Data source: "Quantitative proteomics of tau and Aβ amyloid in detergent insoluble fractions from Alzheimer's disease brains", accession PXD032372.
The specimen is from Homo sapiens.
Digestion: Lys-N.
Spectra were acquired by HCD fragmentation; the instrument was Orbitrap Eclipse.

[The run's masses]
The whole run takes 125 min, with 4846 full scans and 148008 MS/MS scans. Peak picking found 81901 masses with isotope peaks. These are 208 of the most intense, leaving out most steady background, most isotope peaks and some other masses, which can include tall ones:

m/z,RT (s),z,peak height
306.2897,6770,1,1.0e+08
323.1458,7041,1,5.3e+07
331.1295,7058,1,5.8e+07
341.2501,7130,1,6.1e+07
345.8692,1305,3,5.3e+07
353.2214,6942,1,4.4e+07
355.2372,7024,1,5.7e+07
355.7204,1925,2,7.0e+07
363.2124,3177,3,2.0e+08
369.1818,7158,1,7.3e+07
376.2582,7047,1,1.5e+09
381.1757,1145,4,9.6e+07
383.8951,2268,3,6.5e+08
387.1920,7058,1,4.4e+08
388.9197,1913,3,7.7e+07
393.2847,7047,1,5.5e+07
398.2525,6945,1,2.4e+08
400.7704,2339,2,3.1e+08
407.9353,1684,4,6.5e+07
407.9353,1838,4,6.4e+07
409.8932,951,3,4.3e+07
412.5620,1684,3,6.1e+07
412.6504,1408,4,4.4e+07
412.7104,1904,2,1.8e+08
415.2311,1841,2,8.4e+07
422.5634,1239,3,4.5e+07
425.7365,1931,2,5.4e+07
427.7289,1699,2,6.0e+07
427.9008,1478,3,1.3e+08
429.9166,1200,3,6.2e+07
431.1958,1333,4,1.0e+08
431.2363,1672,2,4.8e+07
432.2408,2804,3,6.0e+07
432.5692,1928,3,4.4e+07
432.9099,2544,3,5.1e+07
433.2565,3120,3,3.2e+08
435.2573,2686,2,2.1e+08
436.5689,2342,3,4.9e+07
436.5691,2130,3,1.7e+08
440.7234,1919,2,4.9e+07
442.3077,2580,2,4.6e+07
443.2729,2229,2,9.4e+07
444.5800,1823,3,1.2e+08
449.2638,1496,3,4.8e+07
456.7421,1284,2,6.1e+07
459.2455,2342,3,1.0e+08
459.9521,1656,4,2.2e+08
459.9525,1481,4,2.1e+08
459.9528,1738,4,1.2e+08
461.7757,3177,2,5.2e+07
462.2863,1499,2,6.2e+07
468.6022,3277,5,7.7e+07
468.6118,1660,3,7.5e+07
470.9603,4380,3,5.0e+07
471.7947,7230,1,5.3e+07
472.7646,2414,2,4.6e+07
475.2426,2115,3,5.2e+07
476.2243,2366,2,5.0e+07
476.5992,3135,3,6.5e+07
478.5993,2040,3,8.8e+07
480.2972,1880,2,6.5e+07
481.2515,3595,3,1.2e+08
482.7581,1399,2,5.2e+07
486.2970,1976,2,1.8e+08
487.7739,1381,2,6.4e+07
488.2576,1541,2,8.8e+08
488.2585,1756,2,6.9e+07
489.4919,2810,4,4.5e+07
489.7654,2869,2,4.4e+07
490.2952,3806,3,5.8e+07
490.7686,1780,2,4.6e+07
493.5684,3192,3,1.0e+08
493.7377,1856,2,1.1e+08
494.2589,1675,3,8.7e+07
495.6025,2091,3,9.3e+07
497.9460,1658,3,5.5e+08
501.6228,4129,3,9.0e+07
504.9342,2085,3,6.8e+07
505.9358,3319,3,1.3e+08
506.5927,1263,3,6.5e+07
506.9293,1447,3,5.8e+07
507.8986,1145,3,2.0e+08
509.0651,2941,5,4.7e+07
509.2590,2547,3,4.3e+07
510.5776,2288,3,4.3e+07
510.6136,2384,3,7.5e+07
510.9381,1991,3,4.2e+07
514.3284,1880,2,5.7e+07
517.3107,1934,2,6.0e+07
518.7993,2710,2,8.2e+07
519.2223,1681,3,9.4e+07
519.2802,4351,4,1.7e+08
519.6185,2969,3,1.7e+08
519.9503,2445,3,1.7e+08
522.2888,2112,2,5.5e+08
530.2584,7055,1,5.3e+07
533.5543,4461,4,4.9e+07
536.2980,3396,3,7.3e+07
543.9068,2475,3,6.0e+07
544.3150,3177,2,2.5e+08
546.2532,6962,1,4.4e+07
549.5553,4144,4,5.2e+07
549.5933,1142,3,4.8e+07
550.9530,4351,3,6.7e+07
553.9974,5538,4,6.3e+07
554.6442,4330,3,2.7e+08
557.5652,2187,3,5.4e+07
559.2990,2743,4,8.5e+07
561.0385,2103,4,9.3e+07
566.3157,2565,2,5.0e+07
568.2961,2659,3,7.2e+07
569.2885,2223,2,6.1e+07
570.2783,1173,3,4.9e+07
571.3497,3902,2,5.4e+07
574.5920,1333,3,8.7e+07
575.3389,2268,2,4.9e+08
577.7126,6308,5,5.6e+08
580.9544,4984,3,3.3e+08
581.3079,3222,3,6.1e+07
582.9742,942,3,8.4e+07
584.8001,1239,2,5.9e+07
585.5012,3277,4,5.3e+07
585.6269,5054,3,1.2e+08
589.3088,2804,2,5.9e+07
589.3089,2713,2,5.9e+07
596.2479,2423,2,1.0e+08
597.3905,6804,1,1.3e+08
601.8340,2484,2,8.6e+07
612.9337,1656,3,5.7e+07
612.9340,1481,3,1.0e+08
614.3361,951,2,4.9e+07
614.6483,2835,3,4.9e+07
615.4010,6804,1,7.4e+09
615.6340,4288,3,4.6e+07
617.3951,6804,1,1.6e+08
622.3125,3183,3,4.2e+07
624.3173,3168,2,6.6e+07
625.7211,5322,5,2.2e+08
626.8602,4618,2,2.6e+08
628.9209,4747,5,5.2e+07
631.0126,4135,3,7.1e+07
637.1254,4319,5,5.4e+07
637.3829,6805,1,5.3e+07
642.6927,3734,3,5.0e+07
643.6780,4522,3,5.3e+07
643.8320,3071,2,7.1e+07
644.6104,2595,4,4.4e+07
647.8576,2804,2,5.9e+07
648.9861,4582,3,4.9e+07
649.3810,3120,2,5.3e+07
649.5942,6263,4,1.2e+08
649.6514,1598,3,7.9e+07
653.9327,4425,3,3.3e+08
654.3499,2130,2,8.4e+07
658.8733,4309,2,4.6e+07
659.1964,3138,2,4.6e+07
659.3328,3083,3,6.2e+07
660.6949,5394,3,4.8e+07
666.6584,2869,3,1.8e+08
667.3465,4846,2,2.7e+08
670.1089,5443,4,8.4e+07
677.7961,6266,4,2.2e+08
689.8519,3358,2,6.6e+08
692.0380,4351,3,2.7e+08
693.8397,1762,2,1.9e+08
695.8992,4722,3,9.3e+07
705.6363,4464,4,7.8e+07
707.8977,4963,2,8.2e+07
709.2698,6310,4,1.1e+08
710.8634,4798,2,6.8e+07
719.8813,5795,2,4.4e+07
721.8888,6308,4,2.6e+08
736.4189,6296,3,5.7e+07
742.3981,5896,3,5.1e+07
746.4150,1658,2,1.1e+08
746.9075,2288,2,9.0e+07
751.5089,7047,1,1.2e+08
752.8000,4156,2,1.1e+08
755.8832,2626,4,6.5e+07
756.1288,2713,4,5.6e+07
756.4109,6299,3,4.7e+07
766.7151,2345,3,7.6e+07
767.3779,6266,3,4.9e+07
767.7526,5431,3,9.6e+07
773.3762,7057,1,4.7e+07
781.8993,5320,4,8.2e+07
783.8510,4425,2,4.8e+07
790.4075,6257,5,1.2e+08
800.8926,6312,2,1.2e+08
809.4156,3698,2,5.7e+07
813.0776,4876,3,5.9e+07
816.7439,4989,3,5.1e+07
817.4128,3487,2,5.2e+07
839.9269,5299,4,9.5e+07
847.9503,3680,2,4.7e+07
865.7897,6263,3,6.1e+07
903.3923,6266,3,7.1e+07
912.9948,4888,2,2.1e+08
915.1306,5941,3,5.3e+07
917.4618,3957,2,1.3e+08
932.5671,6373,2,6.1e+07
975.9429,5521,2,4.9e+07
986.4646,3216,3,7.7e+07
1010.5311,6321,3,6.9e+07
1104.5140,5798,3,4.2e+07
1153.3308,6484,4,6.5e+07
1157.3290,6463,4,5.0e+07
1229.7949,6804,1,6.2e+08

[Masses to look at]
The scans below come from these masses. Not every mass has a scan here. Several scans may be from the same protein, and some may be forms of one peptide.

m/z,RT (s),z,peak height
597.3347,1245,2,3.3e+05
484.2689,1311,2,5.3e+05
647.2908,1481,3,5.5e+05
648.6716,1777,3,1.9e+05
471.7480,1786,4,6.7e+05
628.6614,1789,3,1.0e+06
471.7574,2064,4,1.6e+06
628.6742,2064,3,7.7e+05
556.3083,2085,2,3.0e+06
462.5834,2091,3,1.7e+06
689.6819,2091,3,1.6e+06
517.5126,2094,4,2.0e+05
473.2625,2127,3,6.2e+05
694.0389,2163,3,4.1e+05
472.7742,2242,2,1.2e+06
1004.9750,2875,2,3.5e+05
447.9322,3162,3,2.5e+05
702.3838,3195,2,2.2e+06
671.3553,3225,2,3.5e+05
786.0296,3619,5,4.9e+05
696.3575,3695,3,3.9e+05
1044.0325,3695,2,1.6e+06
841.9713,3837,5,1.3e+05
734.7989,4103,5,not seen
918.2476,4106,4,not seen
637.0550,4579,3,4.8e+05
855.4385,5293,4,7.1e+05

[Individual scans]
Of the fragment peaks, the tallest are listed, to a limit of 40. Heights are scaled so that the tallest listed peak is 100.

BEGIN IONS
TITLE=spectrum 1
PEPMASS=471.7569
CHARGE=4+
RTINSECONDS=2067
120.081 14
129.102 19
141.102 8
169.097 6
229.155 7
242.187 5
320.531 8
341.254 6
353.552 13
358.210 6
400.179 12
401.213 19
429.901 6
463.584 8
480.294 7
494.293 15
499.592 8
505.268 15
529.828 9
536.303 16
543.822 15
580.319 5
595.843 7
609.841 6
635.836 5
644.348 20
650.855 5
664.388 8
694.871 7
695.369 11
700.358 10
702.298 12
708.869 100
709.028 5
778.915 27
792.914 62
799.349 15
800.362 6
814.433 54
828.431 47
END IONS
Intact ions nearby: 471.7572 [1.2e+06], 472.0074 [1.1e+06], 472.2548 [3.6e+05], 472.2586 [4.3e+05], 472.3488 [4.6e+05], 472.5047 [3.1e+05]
Proposed sequence: KGGPRPRPEPSQEPAALP 0.90
Assignments:
- 708.869: b13++
- 792.914: b15++
- 828.431: b16++
- 644.348: b12++
- 505.268: b14+++
- 700.358: b13-NH3++
- 229.155: y2+
- 429.901: b12+++
- 169.097: b2-NH3+
- 635.836: b12-NH3++
- 580.319: b11++

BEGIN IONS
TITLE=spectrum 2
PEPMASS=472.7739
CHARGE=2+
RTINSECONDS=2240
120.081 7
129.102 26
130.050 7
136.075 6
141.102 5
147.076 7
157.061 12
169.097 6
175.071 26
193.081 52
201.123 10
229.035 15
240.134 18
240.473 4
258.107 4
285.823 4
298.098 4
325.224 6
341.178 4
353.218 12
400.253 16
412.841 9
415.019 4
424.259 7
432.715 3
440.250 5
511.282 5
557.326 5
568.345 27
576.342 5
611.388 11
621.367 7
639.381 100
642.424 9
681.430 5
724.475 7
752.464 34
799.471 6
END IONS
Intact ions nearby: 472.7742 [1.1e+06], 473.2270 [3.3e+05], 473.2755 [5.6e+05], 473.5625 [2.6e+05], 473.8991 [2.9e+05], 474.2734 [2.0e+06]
Proposed sequence: KSLAPAAISS 0.90
Assignments:
- 639.381: b7+
- 193.081: y2+
- 752.464: b8+
- 568.345: b6+
- 175.071: y2-H2O+
- 240.134: int(APA)
- 400.253: b4+
- 353.218: int(LAPA)
- 611.388: a7+
- 201.123: int(SL)
- 621.367: b7-H2O+
- 169.097: int(AP)
- 440.250: int(PAAIS)
- 141.102: int(AP-CO)

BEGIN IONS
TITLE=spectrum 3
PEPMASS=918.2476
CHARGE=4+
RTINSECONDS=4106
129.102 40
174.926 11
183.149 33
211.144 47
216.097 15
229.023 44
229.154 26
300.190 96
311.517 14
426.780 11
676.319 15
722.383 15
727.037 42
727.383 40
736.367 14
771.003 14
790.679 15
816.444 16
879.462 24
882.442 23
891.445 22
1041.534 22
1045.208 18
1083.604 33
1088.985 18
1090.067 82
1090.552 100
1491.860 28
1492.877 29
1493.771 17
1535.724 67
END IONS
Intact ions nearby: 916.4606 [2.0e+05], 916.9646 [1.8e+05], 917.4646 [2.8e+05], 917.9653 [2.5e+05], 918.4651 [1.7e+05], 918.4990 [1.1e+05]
Proposed sequence: KRLLEGSLGEPTPLPPPTSQQPPVGAPHRASGTSPL 0.60
Assignments:
- 1090.067: y22++
- 211.144: y2-H2O+
- 727.037: y22+++
- 1083.604: b10+
- 1491.860: b14+
- 229.154: y2+
- 1041.534: y21++
- 216.097: int(ASG)
- 722.383: y15++

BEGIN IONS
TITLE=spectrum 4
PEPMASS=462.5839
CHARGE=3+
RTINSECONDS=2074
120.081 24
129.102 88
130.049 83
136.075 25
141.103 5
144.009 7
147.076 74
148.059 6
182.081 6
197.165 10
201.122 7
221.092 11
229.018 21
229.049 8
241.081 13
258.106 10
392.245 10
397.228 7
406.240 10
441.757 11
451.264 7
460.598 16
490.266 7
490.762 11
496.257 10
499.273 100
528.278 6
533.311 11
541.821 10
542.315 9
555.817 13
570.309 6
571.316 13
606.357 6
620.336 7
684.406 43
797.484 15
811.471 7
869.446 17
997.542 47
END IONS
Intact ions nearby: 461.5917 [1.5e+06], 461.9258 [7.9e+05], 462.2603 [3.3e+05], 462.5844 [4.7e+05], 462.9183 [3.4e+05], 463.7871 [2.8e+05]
Proposed sequence: KPRQTSLADLEQ 0.90
Assignments:
- 499.273: b9++
- 130.049: y1-NH3+
- 147.076: y1+
- 997.542: b9+
- 555.817: b10++
- 490.762: b9-NH3++
- 441.757: b8++
- 258.106: y2-H2O+
- 406.240: b7++
- 490.266: b9-H2O++
- 201.122: int(SL)
- 620.336: b11++
- 811.471: b7+

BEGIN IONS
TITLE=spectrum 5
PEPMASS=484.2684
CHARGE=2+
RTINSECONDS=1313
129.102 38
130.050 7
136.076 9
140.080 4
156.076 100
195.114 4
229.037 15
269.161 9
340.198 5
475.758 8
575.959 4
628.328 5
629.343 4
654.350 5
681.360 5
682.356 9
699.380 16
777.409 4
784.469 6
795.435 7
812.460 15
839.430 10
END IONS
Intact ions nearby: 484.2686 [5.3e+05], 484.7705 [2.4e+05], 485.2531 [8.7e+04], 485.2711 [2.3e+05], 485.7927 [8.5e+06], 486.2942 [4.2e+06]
Proposed sequence: KGQNSLALH 0.98
Assignments:
- 156.076: y1+
- 699.380: b7+
- 812.460: b8+
- 839.430: y8+
- 269.161: y2+
- 682.356: b7-NH3+
- 475.758: parent-NH3++
- 795.435: b8-NH3+
- 784.469: a8+
- 340.198: y3+
- 654.350: y6+
- 681.360: b7-H2O+

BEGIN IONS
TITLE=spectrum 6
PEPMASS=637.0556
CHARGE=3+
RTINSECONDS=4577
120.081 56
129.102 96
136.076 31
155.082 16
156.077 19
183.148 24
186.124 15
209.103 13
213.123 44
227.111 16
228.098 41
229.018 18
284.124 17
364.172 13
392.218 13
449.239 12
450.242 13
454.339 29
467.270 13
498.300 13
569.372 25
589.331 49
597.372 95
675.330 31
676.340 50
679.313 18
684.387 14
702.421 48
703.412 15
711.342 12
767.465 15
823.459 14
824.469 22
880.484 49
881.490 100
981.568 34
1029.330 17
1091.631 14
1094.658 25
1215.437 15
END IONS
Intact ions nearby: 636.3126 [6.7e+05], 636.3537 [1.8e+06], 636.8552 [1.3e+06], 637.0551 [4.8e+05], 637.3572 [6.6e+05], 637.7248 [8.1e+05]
Proposed sequence: KIIVPNSTAGLIIGKGGATV 0.45; KLIVPNSTAGLIIGKGGATV 0.45
I/L variants: identical fragment masses.
Assignments (first sequence):
- 589.331: y7+
- 702.421: y8+
- 981.568: b10+
- 454.339: b4+
- 1094.658: b11+

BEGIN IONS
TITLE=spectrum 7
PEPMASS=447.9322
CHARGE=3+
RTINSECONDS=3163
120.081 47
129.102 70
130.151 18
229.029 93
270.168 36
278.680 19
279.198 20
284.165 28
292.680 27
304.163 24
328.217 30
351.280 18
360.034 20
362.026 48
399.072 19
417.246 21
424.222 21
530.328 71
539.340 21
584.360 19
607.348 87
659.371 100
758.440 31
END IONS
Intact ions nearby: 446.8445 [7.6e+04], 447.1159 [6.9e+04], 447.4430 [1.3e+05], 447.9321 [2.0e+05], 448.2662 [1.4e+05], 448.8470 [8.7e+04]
Proposed sequence: KDRALVELLRE 0.99
Assignments:
- 659.371: y5+
- 607.348: y10++
- 530.328: y4+
- 758.440: y6+
- 284.165: b5-NH3++
- 292.680: b5++
- 304.163: y2+
- 417.246: y3+
- 584.360: b5+

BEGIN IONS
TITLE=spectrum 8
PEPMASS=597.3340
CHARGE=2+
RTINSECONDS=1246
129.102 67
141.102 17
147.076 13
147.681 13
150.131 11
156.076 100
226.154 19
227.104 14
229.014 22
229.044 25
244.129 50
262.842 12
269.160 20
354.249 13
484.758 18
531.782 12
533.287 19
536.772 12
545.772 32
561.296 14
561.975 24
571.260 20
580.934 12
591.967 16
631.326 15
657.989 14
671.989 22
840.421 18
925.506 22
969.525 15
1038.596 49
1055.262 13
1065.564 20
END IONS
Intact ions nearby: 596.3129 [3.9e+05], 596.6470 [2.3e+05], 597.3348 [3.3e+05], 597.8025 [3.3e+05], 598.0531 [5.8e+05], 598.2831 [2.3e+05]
Against scan 5, this peptide measures about 226.13 Da heavier. Recurring here: that scan's y1+ and y2+. Moved by the same mass: that scan's b7+ to 925.506 (b9+ here), b8+ to 1038.596 (b10+ here), y8+ to 1065.564 (y10+ here).
Proposed sequence: KPKGQN[+0.9840]SLALH 0.70; KPKGQ[+0.9840]NSLALH 0.25
Localization is not certain.
Assignments (first sequence):
- 156.076: y1+
- 1038.596: b10+
- 925.506: b9+
- 1065.564: y10+
- 269.160: y2+
- 226.154: b2+
- 533.287: y10++
- 840.421: y8+
- 484.758: y9++
- 354.249: b3+

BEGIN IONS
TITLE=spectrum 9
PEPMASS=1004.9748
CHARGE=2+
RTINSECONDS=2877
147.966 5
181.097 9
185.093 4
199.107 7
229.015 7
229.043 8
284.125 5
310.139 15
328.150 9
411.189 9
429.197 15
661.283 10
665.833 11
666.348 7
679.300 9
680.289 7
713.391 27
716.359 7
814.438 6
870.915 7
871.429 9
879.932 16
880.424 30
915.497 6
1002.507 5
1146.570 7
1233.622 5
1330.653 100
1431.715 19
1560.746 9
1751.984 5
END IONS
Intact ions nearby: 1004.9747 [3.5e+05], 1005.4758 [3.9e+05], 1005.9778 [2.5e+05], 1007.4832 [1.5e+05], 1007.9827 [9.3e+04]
Proposed sequence: YSPTETPSGSSTTPSSGRPL 0.99
Assignments:
- 1330.653: y14+
- 713.391: y7+
- 1431.715: y15+
- 879.932: y18++
- 429.197: int(PTET)
- 310.139: int(PTE-H2O)
- 665.833: y14++
- 661.283: b6-H2O+
- 181.097: int(PT-H2O)
- 328.150: int(PTE)
- 1560.746: y16+
- 679.300: b6+
- 871.429: y18-NH3++
- 1146.570: y12+
- 870.915: y18-H2O++
- 199.107: int(PT)
- 716.359: y15++
- 915.497: y9+
- 814.438: y8+
- 1002.507: y10+
- 1233.622: y13+
- 185.093: int(SP)

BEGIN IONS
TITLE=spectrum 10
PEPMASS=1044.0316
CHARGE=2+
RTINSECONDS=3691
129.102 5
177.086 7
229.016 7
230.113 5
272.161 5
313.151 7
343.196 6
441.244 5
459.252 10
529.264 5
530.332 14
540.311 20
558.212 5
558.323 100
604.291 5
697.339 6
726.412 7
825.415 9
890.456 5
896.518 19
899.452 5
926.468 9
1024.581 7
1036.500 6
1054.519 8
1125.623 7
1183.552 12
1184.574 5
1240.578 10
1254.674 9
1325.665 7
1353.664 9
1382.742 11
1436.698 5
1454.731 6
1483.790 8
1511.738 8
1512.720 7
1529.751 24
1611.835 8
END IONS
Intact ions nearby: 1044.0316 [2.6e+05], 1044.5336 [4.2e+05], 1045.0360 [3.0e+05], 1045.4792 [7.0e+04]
Proposed sequence: KSATAVPAGLGATEQTQEGLTG 0.99
Assignments:
- 558.323: b6+
- 1529.751: y16+
- 540.311: b6-H2O+
- 896.518: b10+
- 530.332: a6+
- 1382.742: b15+
- 459.252: b5+
- 1254.674: b14+
- 1483.790: b16+
- 1511.738: y16-H2O+
- 1611.835: b17+
- 726.412: b8+
- 1024.581: b12+
- 1512.720: y16-NH3+
- 177.086: y2+
- 1125.623: b13+
- 343.196: int(ATAV)
- 890.456: b19-H2O++
- 441.244: b5-H2O+
- 604.291: y6+
- 230.113: int(QT)
- 899.452: b19++
- 272.161: y3-H2O+

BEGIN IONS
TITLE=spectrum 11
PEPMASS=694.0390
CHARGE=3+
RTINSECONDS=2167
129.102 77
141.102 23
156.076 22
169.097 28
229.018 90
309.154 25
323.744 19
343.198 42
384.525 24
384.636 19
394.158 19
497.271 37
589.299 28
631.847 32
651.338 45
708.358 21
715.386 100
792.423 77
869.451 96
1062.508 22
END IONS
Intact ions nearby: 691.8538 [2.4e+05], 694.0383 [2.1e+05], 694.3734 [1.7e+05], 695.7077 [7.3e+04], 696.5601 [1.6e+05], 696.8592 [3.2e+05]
Proposed sequence: KAPQQGRAPQAQPAPGPGPAGV 0.60
Assignments:
- 715.386: b14++
- 869.451: b18++
- 792.423: b16++
- 651.338: y8+
- 343.198: y4+
- 497.271: y6+
- 169.097: int(AP)
- 309.154: int(PGPG)
- 141.102: int(AP-CO)

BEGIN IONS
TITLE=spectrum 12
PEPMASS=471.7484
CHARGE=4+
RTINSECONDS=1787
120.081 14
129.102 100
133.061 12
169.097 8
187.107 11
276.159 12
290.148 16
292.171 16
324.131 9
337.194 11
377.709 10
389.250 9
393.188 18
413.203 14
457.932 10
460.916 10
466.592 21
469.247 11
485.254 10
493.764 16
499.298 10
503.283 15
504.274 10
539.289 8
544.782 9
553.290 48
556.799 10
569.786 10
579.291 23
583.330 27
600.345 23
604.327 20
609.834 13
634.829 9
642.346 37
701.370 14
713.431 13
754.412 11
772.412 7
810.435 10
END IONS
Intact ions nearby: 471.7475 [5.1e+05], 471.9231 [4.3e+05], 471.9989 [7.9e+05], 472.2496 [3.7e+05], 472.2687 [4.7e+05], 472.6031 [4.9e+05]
Proposed sequence: KSQQQLHSPALSPAHSPA 0.90
Assignments:
- 553.290: b10++
- 579.291: y6+
- 393.188: y4-H2O+
- 290.148: y6++
- 609.834: b11++
- 469.247: b8++
- 187.107: y2+
- 544.782: b10-NH3++
- 169.097: y2-H2O+

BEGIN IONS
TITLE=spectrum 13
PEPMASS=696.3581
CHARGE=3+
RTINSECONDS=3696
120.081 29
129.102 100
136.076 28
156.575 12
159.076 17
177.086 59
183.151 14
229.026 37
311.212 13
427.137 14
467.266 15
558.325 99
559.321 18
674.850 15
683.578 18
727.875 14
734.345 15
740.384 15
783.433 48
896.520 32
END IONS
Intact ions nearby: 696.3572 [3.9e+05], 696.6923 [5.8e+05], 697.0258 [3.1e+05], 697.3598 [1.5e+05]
Same neutral mass as scan 10, in a different charge state and at about the same time. Recurring here: that scan's b6+, b10+ and y2+.
Proposed sequence: KSATAVPAGLGATEQTQEGLTG 0.60
Assignments:
- 558.325: b6+
- 177.086: y2+
- 783.433: b9+
- 896.520: b10+
- 159.076: y2-H2O+

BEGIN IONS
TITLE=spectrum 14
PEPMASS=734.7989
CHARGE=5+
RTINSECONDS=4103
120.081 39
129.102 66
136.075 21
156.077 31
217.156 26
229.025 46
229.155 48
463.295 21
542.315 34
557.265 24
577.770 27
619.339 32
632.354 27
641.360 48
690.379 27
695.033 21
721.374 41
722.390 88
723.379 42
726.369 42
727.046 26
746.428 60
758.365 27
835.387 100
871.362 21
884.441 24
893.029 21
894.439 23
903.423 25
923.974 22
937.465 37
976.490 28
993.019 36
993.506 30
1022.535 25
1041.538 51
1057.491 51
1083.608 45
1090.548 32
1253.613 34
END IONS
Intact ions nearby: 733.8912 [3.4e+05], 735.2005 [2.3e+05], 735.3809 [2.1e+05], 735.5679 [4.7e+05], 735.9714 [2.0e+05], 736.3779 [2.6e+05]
Proposed sequence: KRLLEGSLGEPTPLPPPTSQQPPVGAPHRASGTSPL 0.60
Assignments:
- 722.390: y15++
- 746.428: b14++
- 1041.538: y21++
- 229.155: y2+
- 641.360: b12++
- 1083.608: b10+
- 993.019: y20++
- 542.315: b10++
- 632.354: b12-H2O++
- 727.046: y22+++
- 1022.535: y10+

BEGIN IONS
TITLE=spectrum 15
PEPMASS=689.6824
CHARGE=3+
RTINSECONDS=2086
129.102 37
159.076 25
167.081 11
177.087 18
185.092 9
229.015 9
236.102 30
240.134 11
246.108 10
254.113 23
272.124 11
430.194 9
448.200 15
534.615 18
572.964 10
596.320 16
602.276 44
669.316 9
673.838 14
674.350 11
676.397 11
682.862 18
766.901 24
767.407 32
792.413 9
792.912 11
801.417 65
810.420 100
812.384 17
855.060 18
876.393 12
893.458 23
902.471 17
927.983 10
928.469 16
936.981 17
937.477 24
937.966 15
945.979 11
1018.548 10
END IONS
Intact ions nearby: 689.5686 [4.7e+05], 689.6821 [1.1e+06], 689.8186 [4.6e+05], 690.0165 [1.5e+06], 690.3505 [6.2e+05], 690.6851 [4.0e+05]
Proposed sequence: KETQDPLKLHSSPASPSSAS 0.90
Assignments:
- 810.420: b15++
- 801.417: b15-H2O++
- 602.276: b5+
- 767.407: b14++ isotope
- 159.076: y2-H2O+
- 766.901: b14++
- 937.477: b18-NH3++
- 893.458: b17-H2O++
- 254.113: int(SSP-H2O)
- 177.087: y2+
- 682.862: b12++
- 936.981: b18-H2O++
- 902.471: b17++
- 448.200: y5+
- 945.979: b18++
- 674.350: b12-NH3++
- 167.081: int(SP-H2O)
- 272.124: int(SSP)
- 240.134: b2-H2O+
- 246.108: y3-H2O+
- 185.092: int(SP)
- 430.194: y5-H2O+

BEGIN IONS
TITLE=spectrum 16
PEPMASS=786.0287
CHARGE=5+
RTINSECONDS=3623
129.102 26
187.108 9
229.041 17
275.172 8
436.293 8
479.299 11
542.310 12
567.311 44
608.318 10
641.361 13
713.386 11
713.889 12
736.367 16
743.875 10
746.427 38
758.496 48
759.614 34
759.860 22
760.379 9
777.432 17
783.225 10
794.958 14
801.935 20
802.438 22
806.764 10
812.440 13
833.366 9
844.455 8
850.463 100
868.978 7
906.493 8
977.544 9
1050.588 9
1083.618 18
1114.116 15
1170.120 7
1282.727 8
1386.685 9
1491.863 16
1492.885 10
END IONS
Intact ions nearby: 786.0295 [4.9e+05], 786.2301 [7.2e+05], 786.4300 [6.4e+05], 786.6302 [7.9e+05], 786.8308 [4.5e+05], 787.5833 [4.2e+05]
Proposed sequence: KRLLEGSLGEPTPLPPPTSQQPPVGAPHRASGTSPLKQ 0.60
Assignments:
- 850.463: y17++
- 567.311: y17+++
- 746.427: b14++
- 802.438: y16++ isotope
- 801.935: y16++
- 1083.618: b10+
- 1491.863: b14+
- 1114.116: b21++
- 794.958: b15++
- 641.361: b12++
- 812.440: y24+++
- 542.310: b10++
- 713.386: y7-NH3+
- 977.544: b19-NH3++
- 275.172: y2+

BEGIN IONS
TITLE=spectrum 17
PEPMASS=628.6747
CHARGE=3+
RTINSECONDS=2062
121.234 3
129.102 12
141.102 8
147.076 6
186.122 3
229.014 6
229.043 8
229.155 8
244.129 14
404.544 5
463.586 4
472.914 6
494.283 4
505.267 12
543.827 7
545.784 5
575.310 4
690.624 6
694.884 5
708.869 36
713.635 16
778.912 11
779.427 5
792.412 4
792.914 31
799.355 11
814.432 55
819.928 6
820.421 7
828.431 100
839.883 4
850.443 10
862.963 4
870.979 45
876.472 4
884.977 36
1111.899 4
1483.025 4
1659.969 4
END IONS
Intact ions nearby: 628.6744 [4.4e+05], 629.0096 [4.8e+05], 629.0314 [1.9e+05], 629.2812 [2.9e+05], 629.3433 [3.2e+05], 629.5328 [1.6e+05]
The same neutral mass as scan 1, in a different charge state and at about the same time. Shared peaks include scan 1's b13++, b15++, b16++ and y2+.
Proposed sequence: KGGPRPRPEPSQEPAALP 0.90
Assignments:
- 828.431: b16++
- 708.869: b13++
- 884.977: b17++
- 792.914: b15++
- 229.155: y2+
- 819.928: b16-NH3++
- 186.122: b2+

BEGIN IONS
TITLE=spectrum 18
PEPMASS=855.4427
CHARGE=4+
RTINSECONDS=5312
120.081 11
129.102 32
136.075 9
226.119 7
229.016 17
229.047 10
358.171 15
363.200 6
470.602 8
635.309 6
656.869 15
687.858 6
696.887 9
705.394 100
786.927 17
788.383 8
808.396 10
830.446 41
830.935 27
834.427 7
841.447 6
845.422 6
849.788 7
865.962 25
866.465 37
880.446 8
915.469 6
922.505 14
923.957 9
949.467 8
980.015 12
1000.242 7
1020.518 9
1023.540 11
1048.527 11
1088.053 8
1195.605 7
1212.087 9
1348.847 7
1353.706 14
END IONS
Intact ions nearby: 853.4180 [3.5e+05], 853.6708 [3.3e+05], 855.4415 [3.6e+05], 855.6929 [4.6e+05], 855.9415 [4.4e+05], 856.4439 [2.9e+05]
Proposed sequence: KFSPIEEAKDVESDLASYPPPAVSSSLVSRGR 0.90
Assignments:
- 705.394: y14++
- 830.446: y16++
- 866.465: y17++ isotope
- 865.962: y17++
- 786.927: y15++
- 656.869: y13++
- 922.505: y18++
- 980.015: y19++
- 120.081: Imm-F
- 1048.527: y30+++
- 1023.540: y20++
- 136.075: Imm-Y
- 696.887: y14-NH3++
- 923.957: b17++
- 1088.053: y21++
- 880.446: b16++
- 788.383: b14++
- 470.602: y14+++
- 949.467: y27+++
- 363.200: b3+

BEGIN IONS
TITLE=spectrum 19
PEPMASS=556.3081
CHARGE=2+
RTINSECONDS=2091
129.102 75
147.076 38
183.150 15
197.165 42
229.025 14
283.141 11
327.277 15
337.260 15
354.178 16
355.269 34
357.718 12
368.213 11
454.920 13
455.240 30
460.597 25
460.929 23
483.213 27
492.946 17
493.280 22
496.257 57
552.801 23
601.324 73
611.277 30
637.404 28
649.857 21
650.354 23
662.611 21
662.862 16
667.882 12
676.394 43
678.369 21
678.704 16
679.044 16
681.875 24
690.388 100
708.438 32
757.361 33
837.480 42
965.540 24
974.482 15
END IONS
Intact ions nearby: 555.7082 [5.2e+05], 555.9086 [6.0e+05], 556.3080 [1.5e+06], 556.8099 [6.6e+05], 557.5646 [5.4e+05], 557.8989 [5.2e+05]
Proposed sequence: KILPGGAAEQAG 0.90
Assignments:
- 837.480: b9+
- 147.076: y2+
- 355.269: b3+
- 708.438: b8+
- 637.404: b7+
- 965.540: b10+
- 354.178: int(PGGAA)
- 327.277: a3+
- 337.260: b3-H2O+
- 283.141: int(PGGA)

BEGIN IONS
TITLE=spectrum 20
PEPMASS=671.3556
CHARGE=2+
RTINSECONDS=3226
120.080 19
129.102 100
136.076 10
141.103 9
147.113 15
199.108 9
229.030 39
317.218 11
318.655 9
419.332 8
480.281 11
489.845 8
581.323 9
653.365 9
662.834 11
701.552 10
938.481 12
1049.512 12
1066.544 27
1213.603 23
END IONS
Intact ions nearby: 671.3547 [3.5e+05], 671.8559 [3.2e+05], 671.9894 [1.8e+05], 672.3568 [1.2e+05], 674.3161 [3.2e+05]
Proposed sequence: KFQDEITYGLK 0.99
Assignments:
- 129.102: y1-H2O+
- 1066.544: y9+
- 1213.603: y10+
- 120.080: Imm-F
- 147.113: y1+
- 1049.512: y9-NH3+
- 938.481: y8+
- 662.834: parent-NH3++
- 317.218: y3+
- 480.281: y4+
- 136.076: Imm-Y
- 581.323: y5+

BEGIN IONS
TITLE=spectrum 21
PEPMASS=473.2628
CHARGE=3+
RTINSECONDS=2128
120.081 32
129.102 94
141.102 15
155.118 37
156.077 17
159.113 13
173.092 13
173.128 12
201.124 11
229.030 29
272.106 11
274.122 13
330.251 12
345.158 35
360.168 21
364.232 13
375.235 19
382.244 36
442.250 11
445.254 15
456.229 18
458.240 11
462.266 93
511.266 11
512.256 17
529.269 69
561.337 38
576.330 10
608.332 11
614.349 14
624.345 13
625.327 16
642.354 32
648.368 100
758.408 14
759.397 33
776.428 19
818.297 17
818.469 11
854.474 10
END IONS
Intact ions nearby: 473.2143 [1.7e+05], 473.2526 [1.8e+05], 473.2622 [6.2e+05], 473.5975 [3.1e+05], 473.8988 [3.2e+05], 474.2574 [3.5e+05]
Proposed sequence: KNNTALQSVSLRS 0.99
Assignments:
- 648.368: y6+
- 462.266: y4+
- 529.269: b5+
- 561.337: y5+
- 759.397: y7-NH3+
- 642.354: b6+
- 776.428: y7+
- 375.235: y3+
- 512.256: b5-NH3+
- 625.327: b6-NH3+
- 445.254: y8++
- 758.408: y7-H2O+
- 624.345: b6-H2O+
- 173.092: int(TA)
- 173.128: int(SL-CO)
- 201.124: int(SL)
- 458.240: b4+
- 511.266: b5-H2O+

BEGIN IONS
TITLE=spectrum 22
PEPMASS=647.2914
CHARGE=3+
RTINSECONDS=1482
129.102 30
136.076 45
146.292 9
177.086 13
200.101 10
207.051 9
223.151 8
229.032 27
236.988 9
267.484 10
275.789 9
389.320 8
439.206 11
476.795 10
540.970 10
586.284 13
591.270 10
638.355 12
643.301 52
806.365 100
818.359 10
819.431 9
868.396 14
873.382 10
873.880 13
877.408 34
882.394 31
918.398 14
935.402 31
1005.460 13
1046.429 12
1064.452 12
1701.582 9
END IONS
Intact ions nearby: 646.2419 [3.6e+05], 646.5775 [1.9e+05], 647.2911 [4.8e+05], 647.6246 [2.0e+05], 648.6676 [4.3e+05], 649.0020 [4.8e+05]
Proposed sequence: KGEEAAGYAQESQREEAS 0.90
Assignments:
- 806.365: b8+
- 643.301: b7+
- 136.076: Imm-Y
- 877.408: b9+
- 935.402: y8+
- 882.394: b16++
- 873.880: b16-NH3++
- 1005.460: b10+
- 177.086: y2+
- 586.284: b6+
- 1046.429: y9-NH3+
- 439.206: b9++
- 200.101: int(AQ)
- 591.270: y5+
- 873.382: b16-H2O++

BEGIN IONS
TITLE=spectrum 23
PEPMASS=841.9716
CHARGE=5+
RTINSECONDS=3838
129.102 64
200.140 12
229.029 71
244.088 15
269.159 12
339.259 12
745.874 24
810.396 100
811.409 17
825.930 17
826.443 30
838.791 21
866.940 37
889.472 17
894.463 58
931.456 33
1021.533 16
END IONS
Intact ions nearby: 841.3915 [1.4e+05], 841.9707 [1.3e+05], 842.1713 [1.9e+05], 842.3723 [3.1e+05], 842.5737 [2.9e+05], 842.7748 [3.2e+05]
Proposed sequence: KLKDLGHPVEEEDELESGDQEDEDDESEDPGKDLDHI 0.60
Assignments:
- 810.396: b14++
- 894.463: y8+
- 866.940: b15++
- 931.456: b16++
- 745.874: b13++
- 269.159: y2+

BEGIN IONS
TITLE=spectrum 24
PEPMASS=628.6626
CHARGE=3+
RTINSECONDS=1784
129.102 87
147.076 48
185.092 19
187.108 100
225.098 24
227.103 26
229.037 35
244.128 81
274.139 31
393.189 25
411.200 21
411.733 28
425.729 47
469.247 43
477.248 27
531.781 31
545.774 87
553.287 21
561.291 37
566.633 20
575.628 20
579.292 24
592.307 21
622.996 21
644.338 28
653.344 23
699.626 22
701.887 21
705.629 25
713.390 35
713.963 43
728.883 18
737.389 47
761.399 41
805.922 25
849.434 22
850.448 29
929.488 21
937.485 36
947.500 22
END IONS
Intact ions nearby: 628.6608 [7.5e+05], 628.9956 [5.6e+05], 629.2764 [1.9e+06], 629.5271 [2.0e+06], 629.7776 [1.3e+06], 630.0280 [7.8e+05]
The same neutral mass as scan 12, at another charge and at about the same time. Recurring here: scan 12's b8++, b10++, y2+ and y6+.
Proposed sequence: KSQQQLHSPALSPAHSPA 0.99
Assignments:
- 187.108: y2+
- 425.729: b7++
- 737.389: b14++
- 469.247: b8++
- 761.399: y8-H2O+
- 937.485: b8+
- 713.390: b6+
- 274.139: y3+
- 850.448: b7+
- 644.338: b12-H2O++
- 393.189: y4-H2O+
- 805.922: b15++
- 225.098: int(HS)
- 579.292: y6+
- 653.344: b12++
- 947.500: y10+
- 849.434: b16++
- 622.996: parent-NH3+++
- 411.200: y4+
- 553.287: b10++
- 701.887: b13++
- 929.488: y10-H2O+
- 185.092: int(SP)
- 728.883: b14-NH3++

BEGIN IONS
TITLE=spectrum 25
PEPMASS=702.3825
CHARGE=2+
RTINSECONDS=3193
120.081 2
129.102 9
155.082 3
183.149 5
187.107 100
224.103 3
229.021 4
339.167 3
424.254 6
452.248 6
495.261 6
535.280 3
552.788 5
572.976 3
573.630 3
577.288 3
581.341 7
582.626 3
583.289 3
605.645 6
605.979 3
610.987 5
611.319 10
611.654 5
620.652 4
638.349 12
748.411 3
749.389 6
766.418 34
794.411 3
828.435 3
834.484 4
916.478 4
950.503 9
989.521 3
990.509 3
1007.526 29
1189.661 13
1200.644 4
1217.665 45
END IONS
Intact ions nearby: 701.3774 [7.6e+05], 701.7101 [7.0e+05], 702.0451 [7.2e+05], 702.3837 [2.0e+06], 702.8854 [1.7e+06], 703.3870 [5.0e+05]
Proposed sequence: KGPQGLGQPSGPLPA 0.70; KGPQGLQGPSGPLPA 0.20
The order of two neighbouring residues is in doubt.
Assignments (first sequence):
- 187.107: y2+
- 1217.665: b13+
- 766.418: b8+
- 1007.526: b11+
- 1189.661: a13+
- 638.349: y7+
- 950.503: b10+
- 581.341: b6+
- 749.389: b8-NH3+
- 495.261: b11-H2O++
- 452.248: int(PSGPL)
- 552.788: b12++
- 1200.644: b13-NH3+
- 748.411: b8-H2O+
- 155.082: int(GP)
- 989.521: b11-H2O+
- 339.167: int(PSGP)

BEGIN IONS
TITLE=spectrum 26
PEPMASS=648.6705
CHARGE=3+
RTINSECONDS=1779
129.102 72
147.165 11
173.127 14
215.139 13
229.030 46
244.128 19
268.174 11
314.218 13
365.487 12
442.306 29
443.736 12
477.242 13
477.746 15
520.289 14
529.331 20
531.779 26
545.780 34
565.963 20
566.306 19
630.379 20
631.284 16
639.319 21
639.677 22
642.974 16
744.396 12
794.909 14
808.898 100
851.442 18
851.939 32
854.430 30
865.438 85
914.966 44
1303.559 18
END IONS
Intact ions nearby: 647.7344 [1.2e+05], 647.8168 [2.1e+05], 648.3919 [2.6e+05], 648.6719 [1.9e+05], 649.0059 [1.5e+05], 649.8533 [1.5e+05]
Proposed sequence: KGKPVDSQTSRSESEIVP 0.60
Assignments:
- 808.898: b15++
- 865.438: b16++
- 914.966: b17++
- 314.218: b3+
- 215.139: y2+

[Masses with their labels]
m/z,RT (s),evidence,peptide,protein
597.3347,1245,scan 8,KPKGQN[+0.9840]SLALH (site uncertain),RALA
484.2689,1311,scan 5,KGQNSLALH,RALA
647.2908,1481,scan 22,KGEEAAGYAQESQREEAS,CAMKV
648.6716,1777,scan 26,KGKPVDSQTSRSESEIVP (uncertain),"HBS1L, if the peptide is right"
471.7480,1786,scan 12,KSQQQLHSPALSPAHSPA,BSN
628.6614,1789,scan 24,KSQQQLHSPALSPAHSPA,BSN
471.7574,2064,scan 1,KGGPRPRPEPSQEPAALP,BSN
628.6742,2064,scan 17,KGGPRPRPEPSQEPAALP,BSN
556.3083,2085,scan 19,KILPGGAAEQAG,BSN
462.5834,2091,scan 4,KPRQTSLADLEQ,BSN
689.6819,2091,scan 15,KETQDPLKLHSSPASPSSAS,BSN
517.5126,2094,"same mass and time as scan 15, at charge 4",KETQDPLKLHSSPASPSSAS,BSN
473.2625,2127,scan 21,KNNTALQSVSLRS,ARHGEF2
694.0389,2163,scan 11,KAPQQGRAPQAQPAPGPGPAGV (uncertain),"BSN, if the peptide is right"
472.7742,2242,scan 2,KSLAPAAISS,BSN
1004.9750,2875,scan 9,YSPTETPSGSSTTPSSGRPL,BSN
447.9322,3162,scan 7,KDRALVELLRE,ARHGEF2
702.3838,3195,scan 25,KGPQGLGQPSGPLPA (uncertain),"BSN, if the peptide is right"
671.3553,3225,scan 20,KFQDEITYGLK,BSN
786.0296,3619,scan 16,KRLLEGSLGEPTPLPPPTSQQPPVGAPHRASGTSPLKQ (uncertain),"BSN, if the peptide is right"
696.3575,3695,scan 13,KSATAVPAGLGATEQTQEGLTG (uncertain),"BSN, if the peptide is right"
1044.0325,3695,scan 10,KSATAVPAGLGATEQTQEGLTG,BSN
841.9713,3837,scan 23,KLKDLGHPVEEEDELESGDQEDEDDESEDPGKDLDHI (uncertain),"USO1, if the peptide is right"
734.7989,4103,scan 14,KRLLEGSLGEPTPLPPPTSQQPPVGAPHRASGTSPL (uncertain),"BSN, if the peptide is right"
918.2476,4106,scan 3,KRLLEGSLGEPTPLPPPTSQQPPVGAPHRASGTSPL (uncertain),"BSN, if the peptide is right"
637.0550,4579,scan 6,KIIVPNSTAGLIIGKGGATV (I or L uncertain),NOVA1 (or a close relative)
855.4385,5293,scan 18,KFSPIEEAKDVESDLASYPPPAVSSSLVSRGR,BSN

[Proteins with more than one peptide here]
- Scans 1, 2, 4, 9, 10, 12, 15, 17, 18, 19, 20 and 24: 10 peptides of Protein bassoon (BSN, Q9UPA5). These scans cover residues 237-254, 327-348, 876-893, 1162-1181, 1348-1367, 3144-3155, 3346-3355, 3371-3413 and 3898-3909 of its 3926 residues. Scans 3, 11, 13, 14, 16 and 25 may belong here too.
- Scans 5 and 8: 2 peptides of Ras-related protein Ral-A (RALA, P11233). These scans cover residues 5-15 of its 206 residues.
- Scans 7 and 21: 2 peptides of Rho guanine nucleotide exchange factor 2 (ARHGEF2, Q92974). These scans cover residues 100-112 and 600-610 of its 986 residues.